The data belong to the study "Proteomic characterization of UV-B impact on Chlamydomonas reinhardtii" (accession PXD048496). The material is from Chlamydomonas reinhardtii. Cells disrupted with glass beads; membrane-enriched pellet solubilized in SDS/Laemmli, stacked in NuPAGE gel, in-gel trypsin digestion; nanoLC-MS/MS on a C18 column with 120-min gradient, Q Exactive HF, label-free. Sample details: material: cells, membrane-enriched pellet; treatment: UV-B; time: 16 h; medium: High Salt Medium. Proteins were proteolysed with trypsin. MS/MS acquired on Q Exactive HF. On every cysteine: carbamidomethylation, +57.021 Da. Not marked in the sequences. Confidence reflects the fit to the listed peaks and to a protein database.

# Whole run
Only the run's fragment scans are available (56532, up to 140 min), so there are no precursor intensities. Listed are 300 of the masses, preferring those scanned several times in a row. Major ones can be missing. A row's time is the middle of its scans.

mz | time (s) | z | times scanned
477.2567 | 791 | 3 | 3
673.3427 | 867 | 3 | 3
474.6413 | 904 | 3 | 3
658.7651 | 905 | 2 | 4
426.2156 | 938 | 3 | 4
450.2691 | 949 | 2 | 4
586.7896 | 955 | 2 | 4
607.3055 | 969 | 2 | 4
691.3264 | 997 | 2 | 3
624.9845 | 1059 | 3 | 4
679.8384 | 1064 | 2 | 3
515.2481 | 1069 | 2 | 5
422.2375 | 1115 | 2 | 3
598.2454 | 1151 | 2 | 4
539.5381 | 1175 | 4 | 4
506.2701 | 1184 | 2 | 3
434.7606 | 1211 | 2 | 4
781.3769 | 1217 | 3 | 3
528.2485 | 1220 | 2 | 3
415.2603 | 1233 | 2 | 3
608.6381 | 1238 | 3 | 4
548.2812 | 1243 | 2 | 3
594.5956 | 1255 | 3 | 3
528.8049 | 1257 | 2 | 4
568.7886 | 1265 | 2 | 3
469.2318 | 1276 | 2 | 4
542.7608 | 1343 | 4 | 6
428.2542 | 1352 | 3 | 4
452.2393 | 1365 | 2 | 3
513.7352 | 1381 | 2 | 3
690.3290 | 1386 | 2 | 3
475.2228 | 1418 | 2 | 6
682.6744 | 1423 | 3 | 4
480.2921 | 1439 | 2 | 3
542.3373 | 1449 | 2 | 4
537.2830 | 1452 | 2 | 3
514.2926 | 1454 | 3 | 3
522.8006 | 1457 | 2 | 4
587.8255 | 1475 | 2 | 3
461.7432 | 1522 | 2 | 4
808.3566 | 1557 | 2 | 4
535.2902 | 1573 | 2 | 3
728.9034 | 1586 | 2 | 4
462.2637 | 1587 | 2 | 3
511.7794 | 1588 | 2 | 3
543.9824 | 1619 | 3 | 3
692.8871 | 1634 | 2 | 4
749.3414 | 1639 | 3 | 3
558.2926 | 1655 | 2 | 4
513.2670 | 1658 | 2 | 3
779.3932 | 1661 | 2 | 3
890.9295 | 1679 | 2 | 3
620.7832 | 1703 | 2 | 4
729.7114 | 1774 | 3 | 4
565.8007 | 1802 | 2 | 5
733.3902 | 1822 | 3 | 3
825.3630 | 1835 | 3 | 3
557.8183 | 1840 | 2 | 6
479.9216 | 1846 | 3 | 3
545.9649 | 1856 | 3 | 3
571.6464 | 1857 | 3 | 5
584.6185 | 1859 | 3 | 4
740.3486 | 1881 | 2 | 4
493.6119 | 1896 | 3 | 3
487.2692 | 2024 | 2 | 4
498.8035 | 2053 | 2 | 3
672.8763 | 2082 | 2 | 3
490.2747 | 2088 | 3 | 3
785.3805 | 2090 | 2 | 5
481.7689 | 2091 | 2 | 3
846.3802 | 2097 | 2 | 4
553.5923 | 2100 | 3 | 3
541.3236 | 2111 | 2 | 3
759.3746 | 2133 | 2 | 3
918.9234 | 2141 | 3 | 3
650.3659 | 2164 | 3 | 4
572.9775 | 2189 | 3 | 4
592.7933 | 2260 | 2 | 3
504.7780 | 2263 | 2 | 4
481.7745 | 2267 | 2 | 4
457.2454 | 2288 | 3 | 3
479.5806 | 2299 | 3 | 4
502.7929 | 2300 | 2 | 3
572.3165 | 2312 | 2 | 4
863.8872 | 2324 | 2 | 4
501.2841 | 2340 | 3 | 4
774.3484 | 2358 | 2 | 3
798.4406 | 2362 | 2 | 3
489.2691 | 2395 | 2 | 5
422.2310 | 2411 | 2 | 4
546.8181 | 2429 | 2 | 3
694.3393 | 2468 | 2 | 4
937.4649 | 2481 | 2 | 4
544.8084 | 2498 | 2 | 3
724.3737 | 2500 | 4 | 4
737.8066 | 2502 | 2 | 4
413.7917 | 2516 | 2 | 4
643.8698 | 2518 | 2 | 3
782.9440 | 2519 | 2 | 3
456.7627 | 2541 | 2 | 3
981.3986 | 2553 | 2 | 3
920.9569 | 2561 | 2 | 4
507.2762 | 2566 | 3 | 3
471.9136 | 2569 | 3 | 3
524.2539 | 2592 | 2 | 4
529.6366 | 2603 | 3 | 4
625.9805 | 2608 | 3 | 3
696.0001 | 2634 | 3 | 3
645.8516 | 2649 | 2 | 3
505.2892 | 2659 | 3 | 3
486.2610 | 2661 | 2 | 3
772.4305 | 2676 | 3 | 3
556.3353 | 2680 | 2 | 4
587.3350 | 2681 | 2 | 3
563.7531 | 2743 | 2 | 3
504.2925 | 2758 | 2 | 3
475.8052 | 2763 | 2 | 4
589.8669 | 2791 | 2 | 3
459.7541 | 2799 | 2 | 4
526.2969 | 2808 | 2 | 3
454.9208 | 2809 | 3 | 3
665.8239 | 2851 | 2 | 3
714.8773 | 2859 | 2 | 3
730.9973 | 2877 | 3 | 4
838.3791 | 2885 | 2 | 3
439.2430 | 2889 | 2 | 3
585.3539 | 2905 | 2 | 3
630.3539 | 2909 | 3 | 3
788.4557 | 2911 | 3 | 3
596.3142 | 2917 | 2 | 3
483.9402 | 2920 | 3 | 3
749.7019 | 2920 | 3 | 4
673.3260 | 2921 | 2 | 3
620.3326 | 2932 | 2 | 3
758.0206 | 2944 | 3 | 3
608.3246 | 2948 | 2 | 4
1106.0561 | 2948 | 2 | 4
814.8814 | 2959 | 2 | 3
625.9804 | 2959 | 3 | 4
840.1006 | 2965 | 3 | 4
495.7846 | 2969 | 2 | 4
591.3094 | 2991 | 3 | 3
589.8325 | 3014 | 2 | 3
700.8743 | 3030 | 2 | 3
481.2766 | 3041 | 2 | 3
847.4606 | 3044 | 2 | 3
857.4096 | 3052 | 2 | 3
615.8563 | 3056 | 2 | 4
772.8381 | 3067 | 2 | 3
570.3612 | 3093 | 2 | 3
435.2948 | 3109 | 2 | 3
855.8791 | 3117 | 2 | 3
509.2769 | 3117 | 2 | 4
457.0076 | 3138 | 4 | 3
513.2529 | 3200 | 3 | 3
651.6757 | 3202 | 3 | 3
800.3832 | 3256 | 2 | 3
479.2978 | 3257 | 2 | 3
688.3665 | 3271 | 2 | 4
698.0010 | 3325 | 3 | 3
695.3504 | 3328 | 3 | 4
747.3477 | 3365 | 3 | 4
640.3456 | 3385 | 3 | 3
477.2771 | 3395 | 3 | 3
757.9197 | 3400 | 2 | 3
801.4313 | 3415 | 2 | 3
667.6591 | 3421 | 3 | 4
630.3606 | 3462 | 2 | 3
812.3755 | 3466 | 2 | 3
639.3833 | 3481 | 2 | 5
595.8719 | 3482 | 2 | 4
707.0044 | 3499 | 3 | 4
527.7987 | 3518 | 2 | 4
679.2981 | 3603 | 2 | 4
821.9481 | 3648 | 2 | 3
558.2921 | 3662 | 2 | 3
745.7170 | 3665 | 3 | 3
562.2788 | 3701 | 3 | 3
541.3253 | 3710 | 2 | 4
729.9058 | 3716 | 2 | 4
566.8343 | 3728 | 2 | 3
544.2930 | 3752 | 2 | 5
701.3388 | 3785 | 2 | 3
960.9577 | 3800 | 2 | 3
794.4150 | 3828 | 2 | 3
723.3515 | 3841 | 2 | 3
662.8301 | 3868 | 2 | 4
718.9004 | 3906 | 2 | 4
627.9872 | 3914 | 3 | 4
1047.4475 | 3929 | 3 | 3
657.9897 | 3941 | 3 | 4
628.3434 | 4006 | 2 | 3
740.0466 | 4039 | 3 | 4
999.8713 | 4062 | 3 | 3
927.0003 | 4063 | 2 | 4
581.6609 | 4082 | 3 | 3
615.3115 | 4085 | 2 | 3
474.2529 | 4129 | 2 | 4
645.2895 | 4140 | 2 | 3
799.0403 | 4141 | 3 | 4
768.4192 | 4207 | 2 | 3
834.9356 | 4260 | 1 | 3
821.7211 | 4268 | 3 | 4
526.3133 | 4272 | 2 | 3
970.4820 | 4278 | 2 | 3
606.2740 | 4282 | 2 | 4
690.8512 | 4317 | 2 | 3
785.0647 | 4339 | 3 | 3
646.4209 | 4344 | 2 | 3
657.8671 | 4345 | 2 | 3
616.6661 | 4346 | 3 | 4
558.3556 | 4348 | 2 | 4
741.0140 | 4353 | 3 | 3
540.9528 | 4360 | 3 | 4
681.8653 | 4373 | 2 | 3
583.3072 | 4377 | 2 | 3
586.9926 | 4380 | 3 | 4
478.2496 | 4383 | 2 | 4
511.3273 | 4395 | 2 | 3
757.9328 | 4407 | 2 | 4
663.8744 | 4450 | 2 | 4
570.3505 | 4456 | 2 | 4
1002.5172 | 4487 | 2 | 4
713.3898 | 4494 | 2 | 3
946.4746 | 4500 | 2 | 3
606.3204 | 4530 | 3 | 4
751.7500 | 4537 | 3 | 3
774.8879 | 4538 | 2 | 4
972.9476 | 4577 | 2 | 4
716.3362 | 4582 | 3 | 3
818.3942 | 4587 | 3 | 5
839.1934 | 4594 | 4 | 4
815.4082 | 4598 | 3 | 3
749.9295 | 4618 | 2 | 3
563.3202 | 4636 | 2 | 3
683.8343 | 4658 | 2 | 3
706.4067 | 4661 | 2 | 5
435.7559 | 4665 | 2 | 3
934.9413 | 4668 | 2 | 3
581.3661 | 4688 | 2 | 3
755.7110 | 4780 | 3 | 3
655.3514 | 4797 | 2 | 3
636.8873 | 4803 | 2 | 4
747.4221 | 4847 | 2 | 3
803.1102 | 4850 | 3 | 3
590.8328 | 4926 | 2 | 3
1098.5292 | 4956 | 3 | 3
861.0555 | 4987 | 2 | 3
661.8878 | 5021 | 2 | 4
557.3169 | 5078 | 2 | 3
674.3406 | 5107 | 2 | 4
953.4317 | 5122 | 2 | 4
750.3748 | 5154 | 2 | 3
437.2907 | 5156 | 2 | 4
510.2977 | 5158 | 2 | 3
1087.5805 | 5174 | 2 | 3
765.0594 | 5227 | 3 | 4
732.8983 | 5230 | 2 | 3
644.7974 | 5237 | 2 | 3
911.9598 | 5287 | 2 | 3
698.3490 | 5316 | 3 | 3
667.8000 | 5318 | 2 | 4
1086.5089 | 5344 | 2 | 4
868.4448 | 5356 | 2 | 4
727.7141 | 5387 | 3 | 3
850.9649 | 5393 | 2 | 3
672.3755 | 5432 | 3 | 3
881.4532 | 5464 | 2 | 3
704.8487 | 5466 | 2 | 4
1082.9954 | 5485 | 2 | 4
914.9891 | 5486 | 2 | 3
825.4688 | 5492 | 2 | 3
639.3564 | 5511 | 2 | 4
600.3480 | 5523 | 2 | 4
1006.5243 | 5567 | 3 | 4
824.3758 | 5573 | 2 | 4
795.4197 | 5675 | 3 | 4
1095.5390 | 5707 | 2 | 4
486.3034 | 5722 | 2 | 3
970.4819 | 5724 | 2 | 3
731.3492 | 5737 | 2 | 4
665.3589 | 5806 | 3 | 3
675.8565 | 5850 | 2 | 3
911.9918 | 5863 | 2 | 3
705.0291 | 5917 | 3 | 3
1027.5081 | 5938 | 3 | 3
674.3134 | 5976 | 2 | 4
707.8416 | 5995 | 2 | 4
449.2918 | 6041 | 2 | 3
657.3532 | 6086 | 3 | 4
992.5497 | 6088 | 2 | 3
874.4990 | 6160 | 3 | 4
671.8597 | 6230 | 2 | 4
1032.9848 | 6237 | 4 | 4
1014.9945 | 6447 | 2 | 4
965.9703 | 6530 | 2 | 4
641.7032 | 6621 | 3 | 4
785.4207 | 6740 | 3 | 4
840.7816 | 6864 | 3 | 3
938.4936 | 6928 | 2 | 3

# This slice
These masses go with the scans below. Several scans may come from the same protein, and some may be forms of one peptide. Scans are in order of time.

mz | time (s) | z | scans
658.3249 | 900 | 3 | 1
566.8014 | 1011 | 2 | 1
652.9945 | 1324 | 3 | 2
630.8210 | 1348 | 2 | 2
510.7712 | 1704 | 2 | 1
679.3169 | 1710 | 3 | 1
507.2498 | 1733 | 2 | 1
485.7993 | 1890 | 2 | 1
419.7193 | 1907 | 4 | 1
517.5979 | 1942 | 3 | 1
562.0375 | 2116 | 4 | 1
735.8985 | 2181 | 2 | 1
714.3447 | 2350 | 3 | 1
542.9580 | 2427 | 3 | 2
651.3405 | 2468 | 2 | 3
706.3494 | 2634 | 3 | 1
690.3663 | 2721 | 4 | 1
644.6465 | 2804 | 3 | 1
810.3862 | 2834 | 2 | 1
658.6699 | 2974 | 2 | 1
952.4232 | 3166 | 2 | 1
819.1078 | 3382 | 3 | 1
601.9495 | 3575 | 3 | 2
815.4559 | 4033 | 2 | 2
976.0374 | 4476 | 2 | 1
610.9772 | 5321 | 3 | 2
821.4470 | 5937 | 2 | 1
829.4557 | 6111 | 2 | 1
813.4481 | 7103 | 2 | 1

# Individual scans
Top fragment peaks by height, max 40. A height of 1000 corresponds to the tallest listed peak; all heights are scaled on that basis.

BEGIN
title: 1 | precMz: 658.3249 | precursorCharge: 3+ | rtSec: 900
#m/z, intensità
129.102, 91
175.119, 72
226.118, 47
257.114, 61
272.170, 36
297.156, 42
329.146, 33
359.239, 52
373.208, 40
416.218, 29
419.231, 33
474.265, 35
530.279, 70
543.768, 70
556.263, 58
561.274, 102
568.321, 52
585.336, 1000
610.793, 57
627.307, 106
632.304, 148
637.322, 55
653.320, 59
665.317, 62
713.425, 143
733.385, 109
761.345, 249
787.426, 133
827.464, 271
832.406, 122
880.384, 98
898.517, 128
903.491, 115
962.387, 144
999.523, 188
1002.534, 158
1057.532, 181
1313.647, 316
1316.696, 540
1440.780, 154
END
Interpretation: [+27.9949]-EVEM[+15.9949]GKEDLANKPEAIR
Confidence: probable, 85%
Ions assigned:
175.119 y1
257.114 b2
359.239 y3
585.336 y5
713.425 y6
827.464 y7
898.517 y8
962.387 b8
1440.780 y13

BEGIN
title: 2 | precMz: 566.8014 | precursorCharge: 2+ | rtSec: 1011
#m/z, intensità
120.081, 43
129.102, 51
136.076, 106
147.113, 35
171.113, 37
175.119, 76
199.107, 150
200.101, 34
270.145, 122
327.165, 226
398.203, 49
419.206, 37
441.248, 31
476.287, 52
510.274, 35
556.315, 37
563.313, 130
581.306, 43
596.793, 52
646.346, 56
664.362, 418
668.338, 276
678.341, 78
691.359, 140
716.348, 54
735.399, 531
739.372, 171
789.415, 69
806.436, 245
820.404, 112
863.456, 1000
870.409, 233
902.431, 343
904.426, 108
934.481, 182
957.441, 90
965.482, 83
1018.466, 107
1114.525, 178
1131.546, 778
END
Interpretation: [+27.9949]-AVAGAATSSTIR
Confidence: probable, 90%
Ions assigned:
171.113 a2
175.119 y1
199.107 b2
200.101 AGA internal
270.145 b3
327.165 b4
398.203 b5
476.287 y4
563.313 y5
646.346 y6-H2O
664.362 y6
735.399 y7
789.415 y8-NH3
806.436 y8
863.456 y9

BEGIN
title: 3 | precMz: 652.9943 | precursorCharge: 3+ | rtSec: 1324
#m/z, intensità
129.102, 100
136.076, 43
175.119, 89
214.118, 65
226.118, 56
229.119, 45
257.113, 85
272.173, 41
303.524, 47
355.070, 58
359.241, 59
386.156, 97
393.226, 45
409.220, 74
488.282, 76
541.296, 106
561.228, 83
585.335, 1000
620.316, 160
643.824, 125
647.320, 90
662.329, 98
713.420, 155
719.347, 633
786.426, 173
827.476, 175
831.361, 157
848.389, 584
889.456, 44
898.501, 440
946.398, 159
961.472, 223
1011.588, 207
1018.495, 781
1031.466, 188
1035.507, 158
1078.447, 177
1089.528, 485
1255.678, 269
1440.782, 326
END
Against scan 1, the neutral mass is about 15.99 Da lighter. The peaks in common include scan 1's b2, y1, y3, y5, y6, y7, y8 and y13. Moved by the same mass: scan 1's b8 to 946.398.
Interpretation: [+27.9949]-EVEMGKEDLANKPEAIR
Confidence: probable, 85%
Ions assigned:
175.119 y1
229.119 a2
257.113 b2
359.241 y3
386.156 b3
488.282 y4
585.335 y5
647.320 precursor-NH3+++
713.420 y6
786.426 y14++
827.476 y7
831.361 b7
898.501 y8
946.398 b8
1011.588 y9
1255.678 y11
1440.782 y13

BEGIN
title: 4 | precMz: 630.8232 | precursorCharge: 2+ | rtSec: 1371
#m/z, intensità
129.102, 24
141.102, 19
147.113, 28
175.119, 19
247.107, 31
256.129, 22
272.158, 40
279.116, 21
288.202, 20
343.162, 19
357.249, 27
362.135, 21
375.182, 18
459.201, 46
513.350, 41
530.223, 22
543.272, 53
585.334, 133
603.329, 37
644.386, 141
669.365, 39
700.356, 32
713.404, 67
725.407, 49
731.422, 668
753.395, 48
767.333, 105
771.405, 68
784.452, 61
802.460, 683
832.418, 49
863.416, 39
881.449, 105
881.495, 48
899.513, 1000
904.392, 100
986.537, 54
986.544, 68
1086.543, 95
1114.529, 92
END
Interpretation: [-17.0265]-QYSPASMRPIK
Confidence: secure, 99%
Ions assigned:
129.102 y1-H2O
147.113 y1
247.107 a2
256.129 SPA internal
343.162 SPAS internal
357.249 y3
362.135 b3
375.182 SMR internal
513.350 y4
530.223 b5
543.272 PASMR internal
644.386 y5
731.422 y6
784.452 y7-H2O
802.460 y7
881.495 y8-H2O
899.513 y8
904.392 b8
986.544 y9
1086.543 a10
1114.529 b10

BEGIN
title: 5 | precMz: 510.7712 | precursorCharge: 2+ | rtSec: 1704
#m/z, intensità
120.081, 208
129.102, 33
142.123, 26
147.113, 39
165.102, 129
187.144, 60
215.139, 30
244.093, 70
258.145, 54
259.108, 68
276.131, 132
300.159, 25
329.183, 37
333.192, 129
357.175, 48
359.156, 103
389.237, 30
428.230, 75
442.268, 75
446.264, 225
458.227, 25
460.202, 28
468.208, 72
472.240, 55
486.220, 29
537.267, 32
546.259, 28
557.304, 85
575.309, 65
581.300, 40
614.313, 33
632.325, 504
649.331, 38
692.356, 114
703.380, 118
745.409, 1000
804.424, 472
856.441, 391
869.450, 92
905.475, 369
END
Interpretation: FQLGEGLEK
Confidence: secure, 99%
Ions assigned:
120.081 imm. F
129.102 y1-H2O
147.113 y1
244.093 GEG internal
258.145 y2-H2O
259.108 b2-NH3
276.131 b2
357.175 LGEG internal
389.237 y3
428.230 b4-H2O
446.264 y4
557.304 y5-H2O
575.309 y5
614.313 y6-H2O
632.325 y6
745.409 y7
856.441 y8-NH3

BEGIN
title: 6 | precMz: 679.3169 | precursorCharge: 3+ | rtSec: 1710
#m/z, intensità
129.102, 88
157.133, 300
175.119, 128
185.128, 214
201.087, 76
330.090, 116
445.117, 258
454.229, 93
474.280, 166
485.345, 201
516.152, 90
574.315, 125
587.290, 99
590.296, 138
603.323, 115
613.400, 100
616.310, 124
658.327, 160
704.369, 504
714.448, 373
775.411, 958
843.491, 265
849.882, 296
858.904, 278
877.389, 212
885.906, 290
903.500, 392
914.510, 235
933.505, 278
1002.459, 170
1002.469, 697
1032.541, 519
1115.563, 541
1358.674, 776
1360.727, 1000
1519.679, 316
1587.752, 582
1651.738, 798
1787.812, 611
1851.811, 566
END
Interpretation: ALAENENDM[+15.9949]EKATEWLR
Confidence: secure, 99%
Ions assigned:
157.133 a2
175.119 y1
185.128 b2
474.280 y3
590.296 y9++
603.323 y4
704.369 y5
775.411 y6
903.500 y7
1032.541 y8
1519.679 y12-H2O
1651.738 y13
1787.812 y15-CH4SO
1851.811 y15

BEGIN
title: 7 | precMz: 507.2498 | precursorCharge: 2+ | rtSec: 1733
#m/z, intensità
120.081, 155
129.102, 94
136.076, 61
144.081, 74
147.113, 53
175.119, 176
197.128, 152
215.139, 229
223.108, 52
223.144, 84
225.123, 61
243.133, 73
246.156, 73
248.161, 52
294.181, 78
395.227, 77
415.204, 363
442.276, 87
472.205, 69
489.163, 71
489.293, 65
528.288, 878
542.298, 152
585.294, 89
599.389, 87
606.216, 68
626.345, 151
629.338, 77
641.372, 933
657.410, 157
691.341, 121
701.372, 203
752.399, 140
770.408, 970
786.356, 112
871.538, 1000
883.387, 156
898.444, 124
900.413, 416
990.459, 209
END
Interpretation: INEDFFTK
Confidence: secure, 99%
Ions assigned:
120.081 imm. F
129.102 y1-H2O
147.113 y1
248.161 y2
395.227 y3
472.205 b4
542.298 y4
786.356 y6
883.387 y7-NH3
900.413 y7

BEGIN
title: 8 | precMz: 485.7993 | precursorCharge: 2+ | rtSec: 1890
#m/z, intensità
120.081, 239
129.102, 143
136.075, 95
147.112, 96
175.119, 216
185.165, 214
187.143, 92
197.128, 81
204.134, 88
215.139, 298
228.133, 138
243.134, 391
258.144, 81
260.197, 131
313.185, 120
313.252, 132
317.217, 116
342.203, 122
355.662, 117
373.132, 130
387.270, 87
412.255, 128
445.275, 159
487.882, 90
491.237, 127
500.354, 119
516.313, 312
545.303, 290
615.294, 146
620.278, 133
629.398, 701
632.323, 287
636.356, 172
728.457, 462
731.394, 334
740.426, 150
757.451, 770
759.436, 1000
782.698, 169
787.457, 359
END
Interpretation: LEVLAGAIGK
Confidence: secure, 99%
Ions assigned:
129.102 y1-H2O
147.112 y1
204.134 y2
215.139 a2
243.134 b2
313.185 LAGA internal
317.217 y3
342.203 b3
445.275 y5
516.313 y6
629.398 y7
728.457 y8

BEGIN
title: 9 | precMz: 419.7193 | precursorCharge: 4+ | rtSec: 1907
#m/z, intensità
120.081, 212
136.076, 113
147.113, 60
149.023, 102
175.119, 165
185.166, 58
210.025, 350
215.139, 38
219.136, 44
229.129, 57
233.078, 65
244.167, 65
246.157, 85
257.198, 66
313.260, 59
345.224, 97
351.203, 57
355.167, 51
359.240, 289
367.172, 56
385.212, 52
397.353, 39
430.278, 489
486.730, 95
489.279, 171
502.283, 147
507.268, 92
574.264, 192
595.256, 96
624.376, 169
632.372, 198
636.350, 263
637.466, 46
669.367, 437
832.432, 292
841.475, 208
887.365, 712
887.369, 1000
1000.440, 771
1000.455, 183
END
Interpretation: YEHERGDLFVALAR
Confidence: secure, 99%
Ions assigned:
120.081 imm. F
136.076 imm. Y
175.119 y1
229.129 y2-NH3
246.157 y2
359.240 y3
430.278 y4
574.264 b9++
887.365 b7
1000.455 b8

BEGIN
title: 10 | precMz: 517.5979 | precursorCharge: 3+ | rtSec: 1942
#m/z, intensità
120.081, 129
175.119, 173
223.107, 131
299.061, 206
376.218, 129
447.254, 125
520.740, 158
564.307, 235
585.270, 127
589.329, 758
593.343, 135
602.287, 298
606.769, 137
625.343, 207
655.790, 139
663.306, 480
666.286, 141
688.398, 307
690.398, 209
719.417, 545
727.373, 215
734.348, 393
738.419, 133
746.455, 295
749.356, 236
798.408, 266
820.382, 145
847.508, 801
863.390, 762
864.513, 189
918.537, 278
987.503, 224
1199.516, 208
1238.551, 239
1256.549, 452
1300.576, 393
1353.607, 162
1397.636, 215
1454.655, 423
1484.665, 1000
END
Interpretation: KSNDFAAEVAAATGAK
Confidence: probable, 90%
Ions assigned:
120.081 imm. F
223.107 b4++
376.218 y4
447.254 y5
589.329 y7
663.306 b6
688.398 y8
734.348 b7
863.390 b8

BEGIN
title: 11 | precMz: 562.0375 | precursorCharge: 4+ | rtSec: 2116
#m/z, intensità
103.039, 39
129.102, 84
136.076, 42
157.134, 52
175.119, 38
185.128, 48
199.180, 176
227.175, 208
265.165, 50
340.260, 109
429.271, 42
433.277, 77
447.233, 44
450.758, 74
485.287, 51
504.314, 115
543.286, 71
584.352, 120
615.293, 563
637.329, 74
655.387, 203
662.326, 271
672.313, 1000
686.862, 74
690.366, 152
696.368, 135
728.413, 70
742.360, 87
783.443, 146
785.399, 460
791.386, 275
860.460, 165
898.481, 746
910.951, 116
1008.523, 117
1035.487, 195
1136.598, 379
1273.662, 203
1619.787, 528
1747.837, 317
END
Interpretation: ALIEAGASCVHFEDQLASAKK
Confidence: probable, 90%
Ions assigned:
129.102 y1-H2O
157.134 a2
185.128 b2
433.277 y4
504.314 y5
637.329 y11++
686.862 y12++
1136.598 y10
1273.662 y11
1619.787 y14
1747.837 y16
Likely co-fragmented peptide: IILIGPPGCGK (2+), giving b2 227.175, b3 340.260, y6 615.293, y7 672.313, y8 785.399, y9 898.481

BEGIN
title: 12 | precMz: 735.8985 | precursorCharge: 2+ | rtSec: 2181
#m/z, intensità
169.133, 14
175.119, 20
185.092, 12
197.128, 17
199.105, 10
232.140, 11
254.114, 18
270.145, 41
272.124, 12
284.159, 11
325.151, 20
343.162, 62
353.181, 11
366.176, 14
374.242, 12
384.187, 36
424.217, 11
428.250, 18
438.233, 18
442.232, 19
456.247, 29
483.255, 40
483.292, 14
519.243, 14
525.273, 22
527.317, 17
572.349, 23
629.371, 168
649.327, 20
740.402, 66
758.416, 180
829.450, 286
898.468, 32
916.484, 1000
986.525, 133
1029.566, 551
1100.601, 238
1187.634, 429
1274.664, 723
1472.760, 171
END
Interpretation: VPSSALSAEAQAALR
Confidence: secure, 99%
Ions assigned:
169.133 a2
175.119 y1
185.092 PS internal
197.128 b2
254.114 PSS-H2O internal
272.124 PSS internal
284.159 b3
343.162 PSSA internal
353.181 b4-H2O
424.217 b5-H2O
442.232 b5
456.247 PSSAL internal
629.371 y6
740.402 y7-H2O
758.416 y7
829.450 y8
898.468 y9-H2O
916.484 y9
1029.566 y10
1100.601 y11
1187.634 y12
1274.664 y13

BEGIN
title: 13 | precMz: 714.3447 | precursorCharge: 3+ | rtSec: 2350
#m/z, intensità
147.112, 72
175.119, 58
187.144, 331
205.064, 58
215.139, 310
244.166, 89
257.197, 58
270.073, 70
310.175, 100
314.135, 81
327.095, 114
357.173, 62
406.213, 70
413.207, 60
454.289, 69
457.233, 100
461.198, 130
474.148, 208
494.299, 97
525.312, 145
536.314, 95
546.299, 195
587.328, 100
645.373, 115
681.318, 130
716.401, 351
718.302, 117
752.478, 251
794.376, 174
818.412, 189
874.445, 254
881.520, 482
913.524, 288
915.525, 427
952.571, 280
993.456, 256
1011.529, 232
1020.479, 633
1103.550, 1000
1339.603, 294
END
Interpretation: TLAPTFDEYGTADQHALYK
Confidence: probable, 90%
Ions assigned:
147.112 y1
187.144 a2
215.139 b2
310.175 y2
494.299 y4
874.445 y7
1020.479 y18++
1103.550 y10

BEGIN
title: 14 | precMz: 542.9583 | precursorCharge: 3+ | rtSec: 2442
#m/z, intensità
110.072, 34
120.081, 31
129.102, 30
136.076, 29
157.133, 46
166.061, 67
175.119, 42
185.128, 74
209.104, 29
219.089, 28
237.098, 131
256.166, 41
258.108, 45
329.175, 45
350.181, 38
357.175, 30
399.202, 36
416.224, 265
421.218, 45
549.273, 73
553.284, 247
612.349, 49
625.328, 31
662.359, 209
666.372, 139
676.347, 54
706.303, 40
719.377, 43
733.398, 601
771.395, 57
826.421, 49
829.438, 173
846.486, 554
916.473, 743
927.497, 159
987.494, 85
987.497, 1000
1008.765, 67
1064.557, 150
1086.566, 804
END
Interpretation: IAAEGVVASYIHPGSR
Confidence: secure, 99%
Ions assigned:
110.072 imm. H
136.076 imm. Y
157.133 a2
175.119 y1
185.128 b2
256.166 b3
258.108 AEG internal
357.175 AEGV internal
399.202 y4-NH3
416.224 y4
553.284 y5
666.372 y6
829.438 y7
916.473 y8
987.497 y9
1086.566 y10

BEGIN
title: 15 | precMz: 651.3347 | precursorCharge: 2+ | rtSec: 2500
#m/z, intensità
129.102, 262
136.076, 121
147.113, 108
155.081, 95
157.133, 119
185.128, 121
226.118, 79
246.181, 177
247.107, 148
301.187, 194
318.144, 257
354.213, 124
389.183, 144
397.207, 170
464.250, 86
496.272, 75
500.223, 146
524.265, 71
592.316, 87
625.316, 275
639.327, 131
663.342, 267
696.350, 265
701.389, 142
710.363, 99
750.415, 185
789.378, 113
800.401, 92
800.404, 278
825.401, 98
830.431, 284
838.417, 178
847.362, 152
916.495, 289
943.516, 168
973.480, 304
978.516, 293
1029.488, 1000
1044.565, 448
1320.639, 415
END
Interpretation: [+27.9949]-FAAAIHAQYPGK
Confidence: probable, 85%
Ions assigned:
129.102 y1-H2O
136.076 imm. Y
147.113 y1
247.107 b2
301.187 y3
318.144 b3
389.183 b4
464.250 y4
500.223 HAQY internal
592.316 y5
639.327 b6
663.342 y6
710.363 b7
800.404 y7
838.417 b8

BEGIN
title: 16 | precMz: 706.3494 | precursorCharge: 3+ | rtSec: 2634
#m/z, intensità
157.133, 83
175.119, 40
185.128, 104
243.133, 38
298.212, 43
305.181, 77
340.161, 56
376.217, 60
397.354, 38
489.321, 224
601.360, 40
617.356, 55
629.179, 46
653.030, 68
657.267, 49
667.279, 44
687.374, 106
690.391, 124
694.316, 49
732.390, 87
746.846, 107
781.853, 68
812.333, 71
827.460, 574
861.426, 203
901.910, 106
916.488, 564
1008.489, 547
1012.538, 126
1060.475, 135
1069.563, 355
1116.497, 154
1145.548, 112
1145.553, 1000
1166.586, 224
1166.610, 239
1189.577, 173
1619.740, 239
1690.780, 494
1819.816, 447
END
Relative to scan 11, this peptide measures about 128.09 Da lighter. Recurring here: scan 11's b2. Moved by the same mass: that scan's y4 to 305.181 (y3 here), y5 to 376.217 (y4 here), y10 to 1008.489 (y9 here), y11 to 1145.553 (y10 here), y16 to 1619.740 (y15 here).
Interpretation: ALIEAGASCVHFEDQLASAK
Confidence: secure, 99%
Ions assigned:
157.133 a2
185.128 b2
243.133 IE internal
298.212 b3
305.181 y3
376.217 y4
617.356 y6
694.316 y12-NH3++
732.390 y7
781.853 y14++
861.426 y8
901.910 y17-NH3++
1008.489 y9
1145.553 y10
1619.740 y15
1690.780 y16
1819.816 y17

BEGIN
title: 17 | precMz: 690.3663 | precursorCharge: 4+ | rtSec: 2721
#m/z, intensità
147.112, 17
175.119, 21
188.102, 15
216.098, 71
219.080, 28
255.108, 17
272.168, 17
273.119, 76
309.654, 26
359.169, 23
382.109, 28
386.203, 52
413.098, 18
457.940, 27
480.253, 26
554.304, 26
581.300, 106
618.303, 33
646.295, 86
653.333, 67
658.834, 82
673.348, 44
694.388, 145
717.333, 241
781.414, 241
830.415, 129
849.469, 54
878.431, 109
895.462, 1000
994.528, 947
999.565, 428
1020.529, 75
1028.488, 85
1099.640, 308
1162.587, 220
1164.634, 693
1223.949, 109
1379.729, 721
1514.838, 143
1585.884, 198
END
Interpretation: M[+15.9949]RDQVALTNQATLSNPDKTVAELVK
Confidence: probable, 90%
Ions assigned:
147.112 y1
359.169 b6++
618.303 a5
646.295 b5
653.333 b6-CH4SO
717.333 b6
830.415 b7
1028.488 b9-NH3
1099.640 y10
1514.838 y14
1585.884 y15
Likely co-fragmented peptide: NTGLVNSLTAYAR (2+), giving y1 175.119, b2 216.098, b3 273.119, b4 386.203, y4 480.253, y5 581.300, y6 694.388, y7 781.414, y8 895.462, y9 994.528, y11 1164.634

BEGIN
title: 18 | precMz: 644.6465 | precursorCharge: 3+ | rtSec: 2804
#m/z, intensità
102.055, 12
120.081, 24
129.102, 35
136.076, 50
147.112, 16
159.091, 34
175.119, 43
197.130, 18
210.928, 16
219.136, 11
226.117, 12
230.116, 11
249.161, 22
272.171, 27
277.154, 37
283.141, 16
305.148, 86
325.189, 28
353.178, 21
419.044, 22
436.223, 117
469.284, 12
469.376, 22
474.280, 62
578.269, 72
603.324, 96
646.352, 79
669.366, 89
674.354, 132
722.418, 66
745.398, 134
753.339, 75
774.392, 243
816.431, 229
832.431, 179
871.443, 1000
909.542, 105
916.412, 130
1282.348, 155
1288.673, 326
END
Interpretation: KALAECAGDAEAAAEWLR
Confidence: probable, 90%
Ions assigned:
102.055 imm. E
159.091 imm. W
175.119 y1
474.280 y3
578.269 y16+++
603.324 y4
674.354 y5
745.398 y6
816.431 y7
916.412 b9

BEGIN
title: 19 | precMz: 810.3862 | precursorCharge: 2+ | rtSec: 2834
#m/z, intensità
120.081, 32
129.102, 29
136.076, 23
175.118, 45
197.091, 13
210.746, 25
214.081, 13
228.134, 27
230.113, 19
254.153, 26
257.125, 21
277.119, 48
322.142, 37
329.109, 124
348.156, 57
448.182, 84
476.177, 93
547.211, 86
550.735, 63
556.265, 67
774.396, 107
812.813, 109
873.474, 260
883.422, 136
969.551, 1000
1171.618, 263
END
Interpretation: [+27.9949]-ANDFAAEVAQQTQAK
Confidence: uncertain, 40%
Ions assigned:
120.081 imm. F
129.102 y1-H2O
214.081 b2
329.109 b3
448.182 a4
476.177 b4
547.211 b5
774.396 y7
873.474 y8

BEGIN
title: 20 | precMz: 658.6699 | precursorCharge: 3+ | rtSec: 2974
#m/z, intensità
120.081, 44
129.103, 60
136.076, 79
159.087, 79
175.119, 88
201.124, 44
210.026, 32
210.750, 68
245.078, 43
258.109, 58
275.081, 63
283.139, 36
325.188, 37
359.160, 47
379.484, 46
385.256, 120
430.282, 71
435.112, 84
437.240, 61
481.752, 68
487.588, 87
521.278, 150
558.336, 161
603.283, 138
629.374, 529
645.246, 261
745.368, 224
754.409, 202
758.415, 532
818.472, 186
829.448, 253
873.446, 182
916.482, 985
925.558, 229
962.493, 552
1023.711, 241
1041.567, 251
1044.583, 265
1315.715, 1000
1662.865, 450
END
Compared with scan 12, the neutral mass is about 503.21 Da heavier. Shared peaks include scan 12's y1, y6, y7, y8 and y9.
Interpretation: DEMKVPSSALSAEAQAALR
Confidence: secure, 99%
Ions assigned:
175.119 y1
245.078 b2
359.160 SAEA internal
430.282 y4
558.336 y5
603.283 b5
629.374 y6
758.415 y7
829.448 y8
916.482 y9

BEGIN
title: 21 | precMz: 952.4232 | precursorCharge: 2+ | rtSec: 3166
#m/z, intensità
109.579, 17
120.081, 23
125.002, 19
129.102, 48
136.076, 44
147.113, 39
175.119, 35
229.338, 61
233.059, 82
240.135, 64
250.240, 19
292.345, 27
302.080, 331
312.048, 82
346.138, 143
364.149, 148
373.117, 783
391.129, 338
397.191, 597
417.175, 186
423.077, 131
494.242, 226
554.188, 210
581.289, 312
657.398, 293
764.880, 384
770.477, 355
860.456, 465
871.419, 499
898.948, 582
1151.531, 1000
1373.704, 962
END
Interpretation: [+27.9949]-GM[+15.9949]SAYAQLQEAEFASEK
Confidence: uncertain, 40%
Ions assigned:
120.081 imm. F
129.102 y1-H2O
136.076 imm. Y
147.113 y1
233.059 b2
302.080 b3-H2O
373.117 b4-H2O
391.129 b4
554.188 b5
581.289 y5

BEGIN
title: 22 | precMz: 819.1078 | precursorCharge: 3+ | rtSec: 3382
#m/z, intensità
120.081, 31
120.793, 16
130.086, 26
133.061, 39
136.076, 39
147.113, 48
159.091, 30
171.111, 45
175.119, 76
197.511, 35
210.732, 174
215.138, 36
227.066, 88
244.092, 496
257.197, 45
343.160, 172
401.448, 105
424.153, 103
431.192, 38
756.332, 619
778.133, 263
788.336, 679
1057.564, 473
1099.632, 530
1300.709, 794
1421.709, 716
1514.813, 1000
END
Against scan 17, this peptide measures about 303.13 Da lighter. Shared peaks include that scan's y1 and y10. Shifted by that mass: that scan's b5 to 343.160 (b3 here).
Interpretation: DQVALTNQATLSNPDKTVAELVK
Confidence: probable, 90%
Ions assigned:
130.086 y1-NH3
147.113 y1
171.111 VA internal
215.138 LT internal
227.066 b2-NH3
244.092 b2
343.160 b3
1099.632 y10
1300.709 y12

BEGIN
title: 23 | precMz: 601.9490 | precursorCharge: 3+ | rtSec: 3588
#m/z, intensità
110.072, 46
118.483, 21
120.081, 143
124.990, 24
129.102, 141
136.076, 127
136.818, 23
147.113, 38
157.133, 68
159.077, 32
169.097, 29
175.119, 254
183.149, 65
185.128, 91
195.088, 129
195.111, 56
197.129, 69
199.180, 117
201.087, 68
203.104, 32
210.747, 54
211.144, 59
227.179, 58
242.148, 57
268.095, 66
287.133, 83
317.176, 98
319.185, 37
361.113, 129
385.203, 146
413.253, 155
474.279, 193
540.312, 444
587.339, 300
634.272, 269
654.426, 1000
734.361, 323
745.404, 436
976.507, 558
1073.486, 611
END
Against scan 18, the neutral mass is about 128.09 Da lighter. The peaks in common include scan 18's y1, y3 and y6.
Interpretation: ALAECAGDAEAAAEWLR
Confidence: probable, 90%
Ions assigned:
157.133 a2
175.119 y1
185.128 b2
385.203 b4
474.279 y3
745.404 y6

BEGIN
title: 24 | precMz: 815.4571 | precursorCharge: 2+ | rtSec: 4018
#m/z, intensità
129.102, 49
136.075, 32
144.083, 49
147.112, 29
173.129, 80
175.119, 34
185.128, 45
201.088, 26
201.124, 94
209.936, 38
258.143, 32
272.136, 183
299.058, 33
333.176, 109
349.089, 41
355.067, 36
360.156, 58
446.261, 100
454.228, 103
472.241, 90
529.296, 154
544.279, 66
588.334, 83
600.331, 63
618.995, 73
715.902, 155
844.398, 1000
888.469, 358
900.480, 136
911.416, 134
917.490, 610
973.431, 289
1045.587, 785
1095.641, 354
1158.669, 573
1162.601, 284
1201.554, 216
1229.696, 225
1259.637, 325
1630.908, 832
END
Interpretation: TVAEAIKESIAAIGEK
Confidence: secure, 99%
Ions assigned:
129.102 y1-H2O
147.112 y1
173.129 a2
201.124 b2
258.143 y2-H2O
333.176 y3
446.261 y4
454.228 b5-H2O
472.241 b5
588.334 y6
917.490 y9
1045.587 y10
1158.669 y11
1229.696 y12

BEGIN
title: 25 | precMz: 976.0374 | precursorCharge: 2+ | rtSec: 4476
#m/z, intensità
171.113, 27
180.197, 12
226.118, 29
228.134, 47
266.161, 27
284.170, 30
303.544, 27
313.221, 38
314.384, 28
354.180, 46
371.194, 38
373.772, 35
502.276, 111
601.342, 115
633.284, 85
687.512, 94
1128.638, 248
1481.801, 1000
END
Interpretation: VAGLEPQQVTDLVVAFHK
Confidence: probable, 90%
Ions assigned:
171.113 b2
226.118 PQ internal
228.134 b3
266.161 y2-H2O
284.170 y2
371.194 AGLE internal
502.276 y4
601.342 y5
1128.638 y10
1481.801 y13

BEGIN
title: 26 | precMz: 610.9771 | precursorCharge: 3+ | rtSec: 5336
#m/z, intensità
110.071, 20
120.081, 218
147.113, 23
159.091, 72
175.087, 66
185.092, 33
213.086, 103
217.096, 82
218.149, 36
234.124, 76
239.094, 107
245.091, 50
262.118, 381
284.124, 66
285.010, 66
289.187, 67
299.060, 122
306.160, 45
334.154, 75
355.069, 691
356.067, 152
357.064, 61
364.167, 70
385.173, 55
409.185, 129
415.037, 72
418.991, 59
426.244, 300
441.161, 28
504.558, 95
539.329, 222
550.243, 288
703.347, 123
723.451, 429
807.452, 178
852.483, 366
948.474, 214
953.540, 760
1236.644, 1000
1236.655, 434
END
Interpretation: FNFWPDATEALLHAAK
Confidence: secure, 99%
Ions assigned:
110.071 imm. H
120.081 imm. F
147.113 y1
159.091 imm. W
185.092 PD-CO internal
213.086 PD internal
218.149 y2
234.124 a2
245.091 b2-NH3
262.118 b2
284.124 PDA internal
289.187 y3
306.160 FW-CO internal
334.154 FW internal
385.173 PDAT internal
409.185 b3
426.244 y4
539.329 y5
723.451 y7
852.483 y8
953.540 y9
1236.655 y12

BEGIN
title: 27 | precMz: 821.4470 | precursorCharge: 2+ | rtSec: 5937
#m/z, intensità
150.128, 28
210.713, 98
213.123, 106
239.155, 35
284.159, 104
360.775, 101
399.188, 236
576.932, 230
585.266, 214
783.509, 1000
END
Interpretation: [+27.9949]-LAADVM[+15.9949]DVPTLIIAR
Confidence: uncertain, 40%
Ions assigned:
213.123 b2
284.159 b3
399.188 b4
783.509 y7

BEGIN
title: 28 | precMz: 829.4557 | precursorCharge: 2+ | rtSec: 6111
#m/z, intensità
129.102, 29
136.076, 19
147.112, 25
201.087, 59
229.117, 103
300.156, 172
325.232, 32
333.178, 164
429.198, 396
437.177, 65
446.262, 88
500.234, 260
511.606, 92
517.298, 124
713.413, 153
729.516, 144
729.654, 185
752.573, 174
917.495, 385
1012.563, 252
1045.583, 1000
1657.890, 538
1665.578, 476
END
Against scan 24, the neutral mass is about 28.00 Da heavier. The peaks in common include that scan's y1, y3, y4, y9 and y10. Shifted by that mass: that scan's b2 to 229.117, b5 to 500.234.
Interpretation: [+27.9949]-TVAEAIKESIAAIGEK
Confidence: probable, 90%
Ions assigned:
129.102 y1-H2O
147.112 y1
201.087 AE internal
229.117 b2
300.156 b3
333.178 y3
429.198 b4
446.262 y4
500.234 b5
517.298 y5
917.495 y9
1045.583 y10

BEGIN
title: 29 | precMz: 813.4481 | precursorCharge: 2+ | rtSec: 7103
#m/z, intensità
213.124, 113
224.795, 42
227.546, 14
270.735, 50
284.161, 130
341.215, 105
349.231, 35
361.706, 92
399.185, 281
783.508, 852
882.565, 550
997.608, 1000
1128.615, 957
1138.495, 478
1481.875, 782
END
Interpretation: [+27.9949]-LAADVMDVPTLIIAR
Confidence: uncertain, 40%
Ions assigned:
213.124 b2
284.161 b3
399.185 b4
783.508 y7
882.565 y8
997.608 y9

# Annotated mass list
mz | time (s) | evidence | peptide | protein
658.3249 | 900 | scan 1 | [+27.9949]-EVEM[+15.9949]GKEDLANKPEAIR | PETs
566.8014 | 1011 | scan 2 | [+27.9949]-AVAGAATSSTIR | Uncharacterized protein (A8JCE9)
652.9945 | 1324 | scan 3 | [+27.9949]-EVEMGKEDLANKPEAIR | PETs
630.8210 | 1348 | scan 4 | [-17.0265]-QYSPASMRPIK | Uncharacterized protein (A8JCE9)
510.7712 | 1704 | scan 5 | FQLGEGLEK | PETs
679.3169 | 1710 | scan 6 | ALAENENDM[+15.9949]EKATEWLR | PETs
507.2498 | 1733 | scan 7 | INEDFFTK | Endoplasmic reticulum-Golgi intermediate compartment protein 3 (A0A2K3D097)
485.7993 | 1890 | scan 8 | LEVLAGAIGK | Calcium-transporting ATPase (A0A2K3DDM4)
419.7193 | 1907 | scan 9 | YEHERGDLFVALAR | Uncharacterized protein (A8JCE9)
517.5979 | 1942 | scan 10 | KSNDFAAEVAAATGAK | PETs
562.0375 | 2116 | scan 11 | ALIEAGASCVHFEDQLASAKK | isocitrate lyase (A8J244)
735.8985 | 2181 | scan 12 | VPSSALSAEAQAALR | PETs
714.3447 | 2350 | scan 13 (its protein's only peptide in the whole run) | TLAPTFDEYGTADQHALYK | Pherophorin domain-containing protein (A0A2K3CNM5) (rests on one peptide)
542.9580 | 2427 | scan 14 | IAAEGVVASYIHPGSR | PETs
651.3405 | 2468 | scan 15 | [+27.9949]-FAAAIHAQYPGK | isocitrate lyase (A8J244)
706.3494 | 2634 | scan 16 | ALIEAGASCVHFEDQLASAK | isocitrate lyase (A8J244)
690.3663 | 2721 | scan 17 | M[+15.9949]RDQVALTNQATLSNPDKTVAELVK | PETs
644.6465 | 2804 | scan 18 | KALAECAGDAEAAAEWLR | PETs
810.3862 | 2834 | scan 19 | [+27.9949]-ANDFAAEVAQQTQAK (only a guess) | PETs, if the peptide is right
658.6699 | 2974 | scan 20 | DEMKVPSSALSAEAQAALR | PETs
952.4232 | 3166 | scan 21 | [+27.9949]-GM[+15.9949]SAYAQLQEAEFASEK (only a guess) | isocitrate lyase (A8J244), if the peptide is right
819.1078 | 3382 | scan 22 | DQVALTNQATLSNPDKTVAELVK | PETs
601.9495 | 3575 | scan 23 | ALAECAGDAEAAAEWLR | PETs
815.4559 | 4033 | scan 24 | TVAEAIKESIAAIGEK | PETs
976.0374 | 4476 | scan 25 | VAGLEPQQVTDLVVAFHK | Uncharacterized protein (A8JCE9)
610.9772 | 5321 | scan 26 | FNFWPDATEALLHAAK | Uncharacterized protein (A8JCE9)
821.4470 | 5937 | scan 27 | [+27.9949]-LAADVM[+15.9949]DVPTLIIAR (only a guess) | isocitrate lyase (A8J244), if the peptide is right
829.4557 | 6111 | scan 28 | [+27.9949]-TVAEAIKESIAAIGEK | PETs
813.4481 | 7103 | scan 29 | [+27.9949]-LAADVMDVPTLIIAR (only a guess) | isocitrate lyase (A8J244), if the peptide is right

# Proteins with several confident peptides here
- Scans 1, 3, 5, 6, 10, 12, 14, 17, 18, 20, 22, 23, 24 and 28: 12 peptides of Polyprotein of EF-Ts, chloroplastic (PETs, A8J637). These scans cover residues 260-278, 581-598, 681-697, 708-732, 820-836, 850-865, 965-980 and 989-1013 of its 1013 residues. Scan 19 may belong here too.
- Scans 2, 4, 9, 25 and 26: 5 peptides of Uncharacterized protein (CHLRE_07g338050v5, A8JCE9). These scans cover residues 71-82, 135-152, 232-245, 274-289 and 356-366 of its 366 residues.
- Scans 11, 15 and 16: 3 peptides of isocitrate lyase (CHLRE_06g282800v5, A8J244). These scans cover residues 157-177 and 284-295 of its 417 residues. Scans 21, 27 and 29 may belong here too.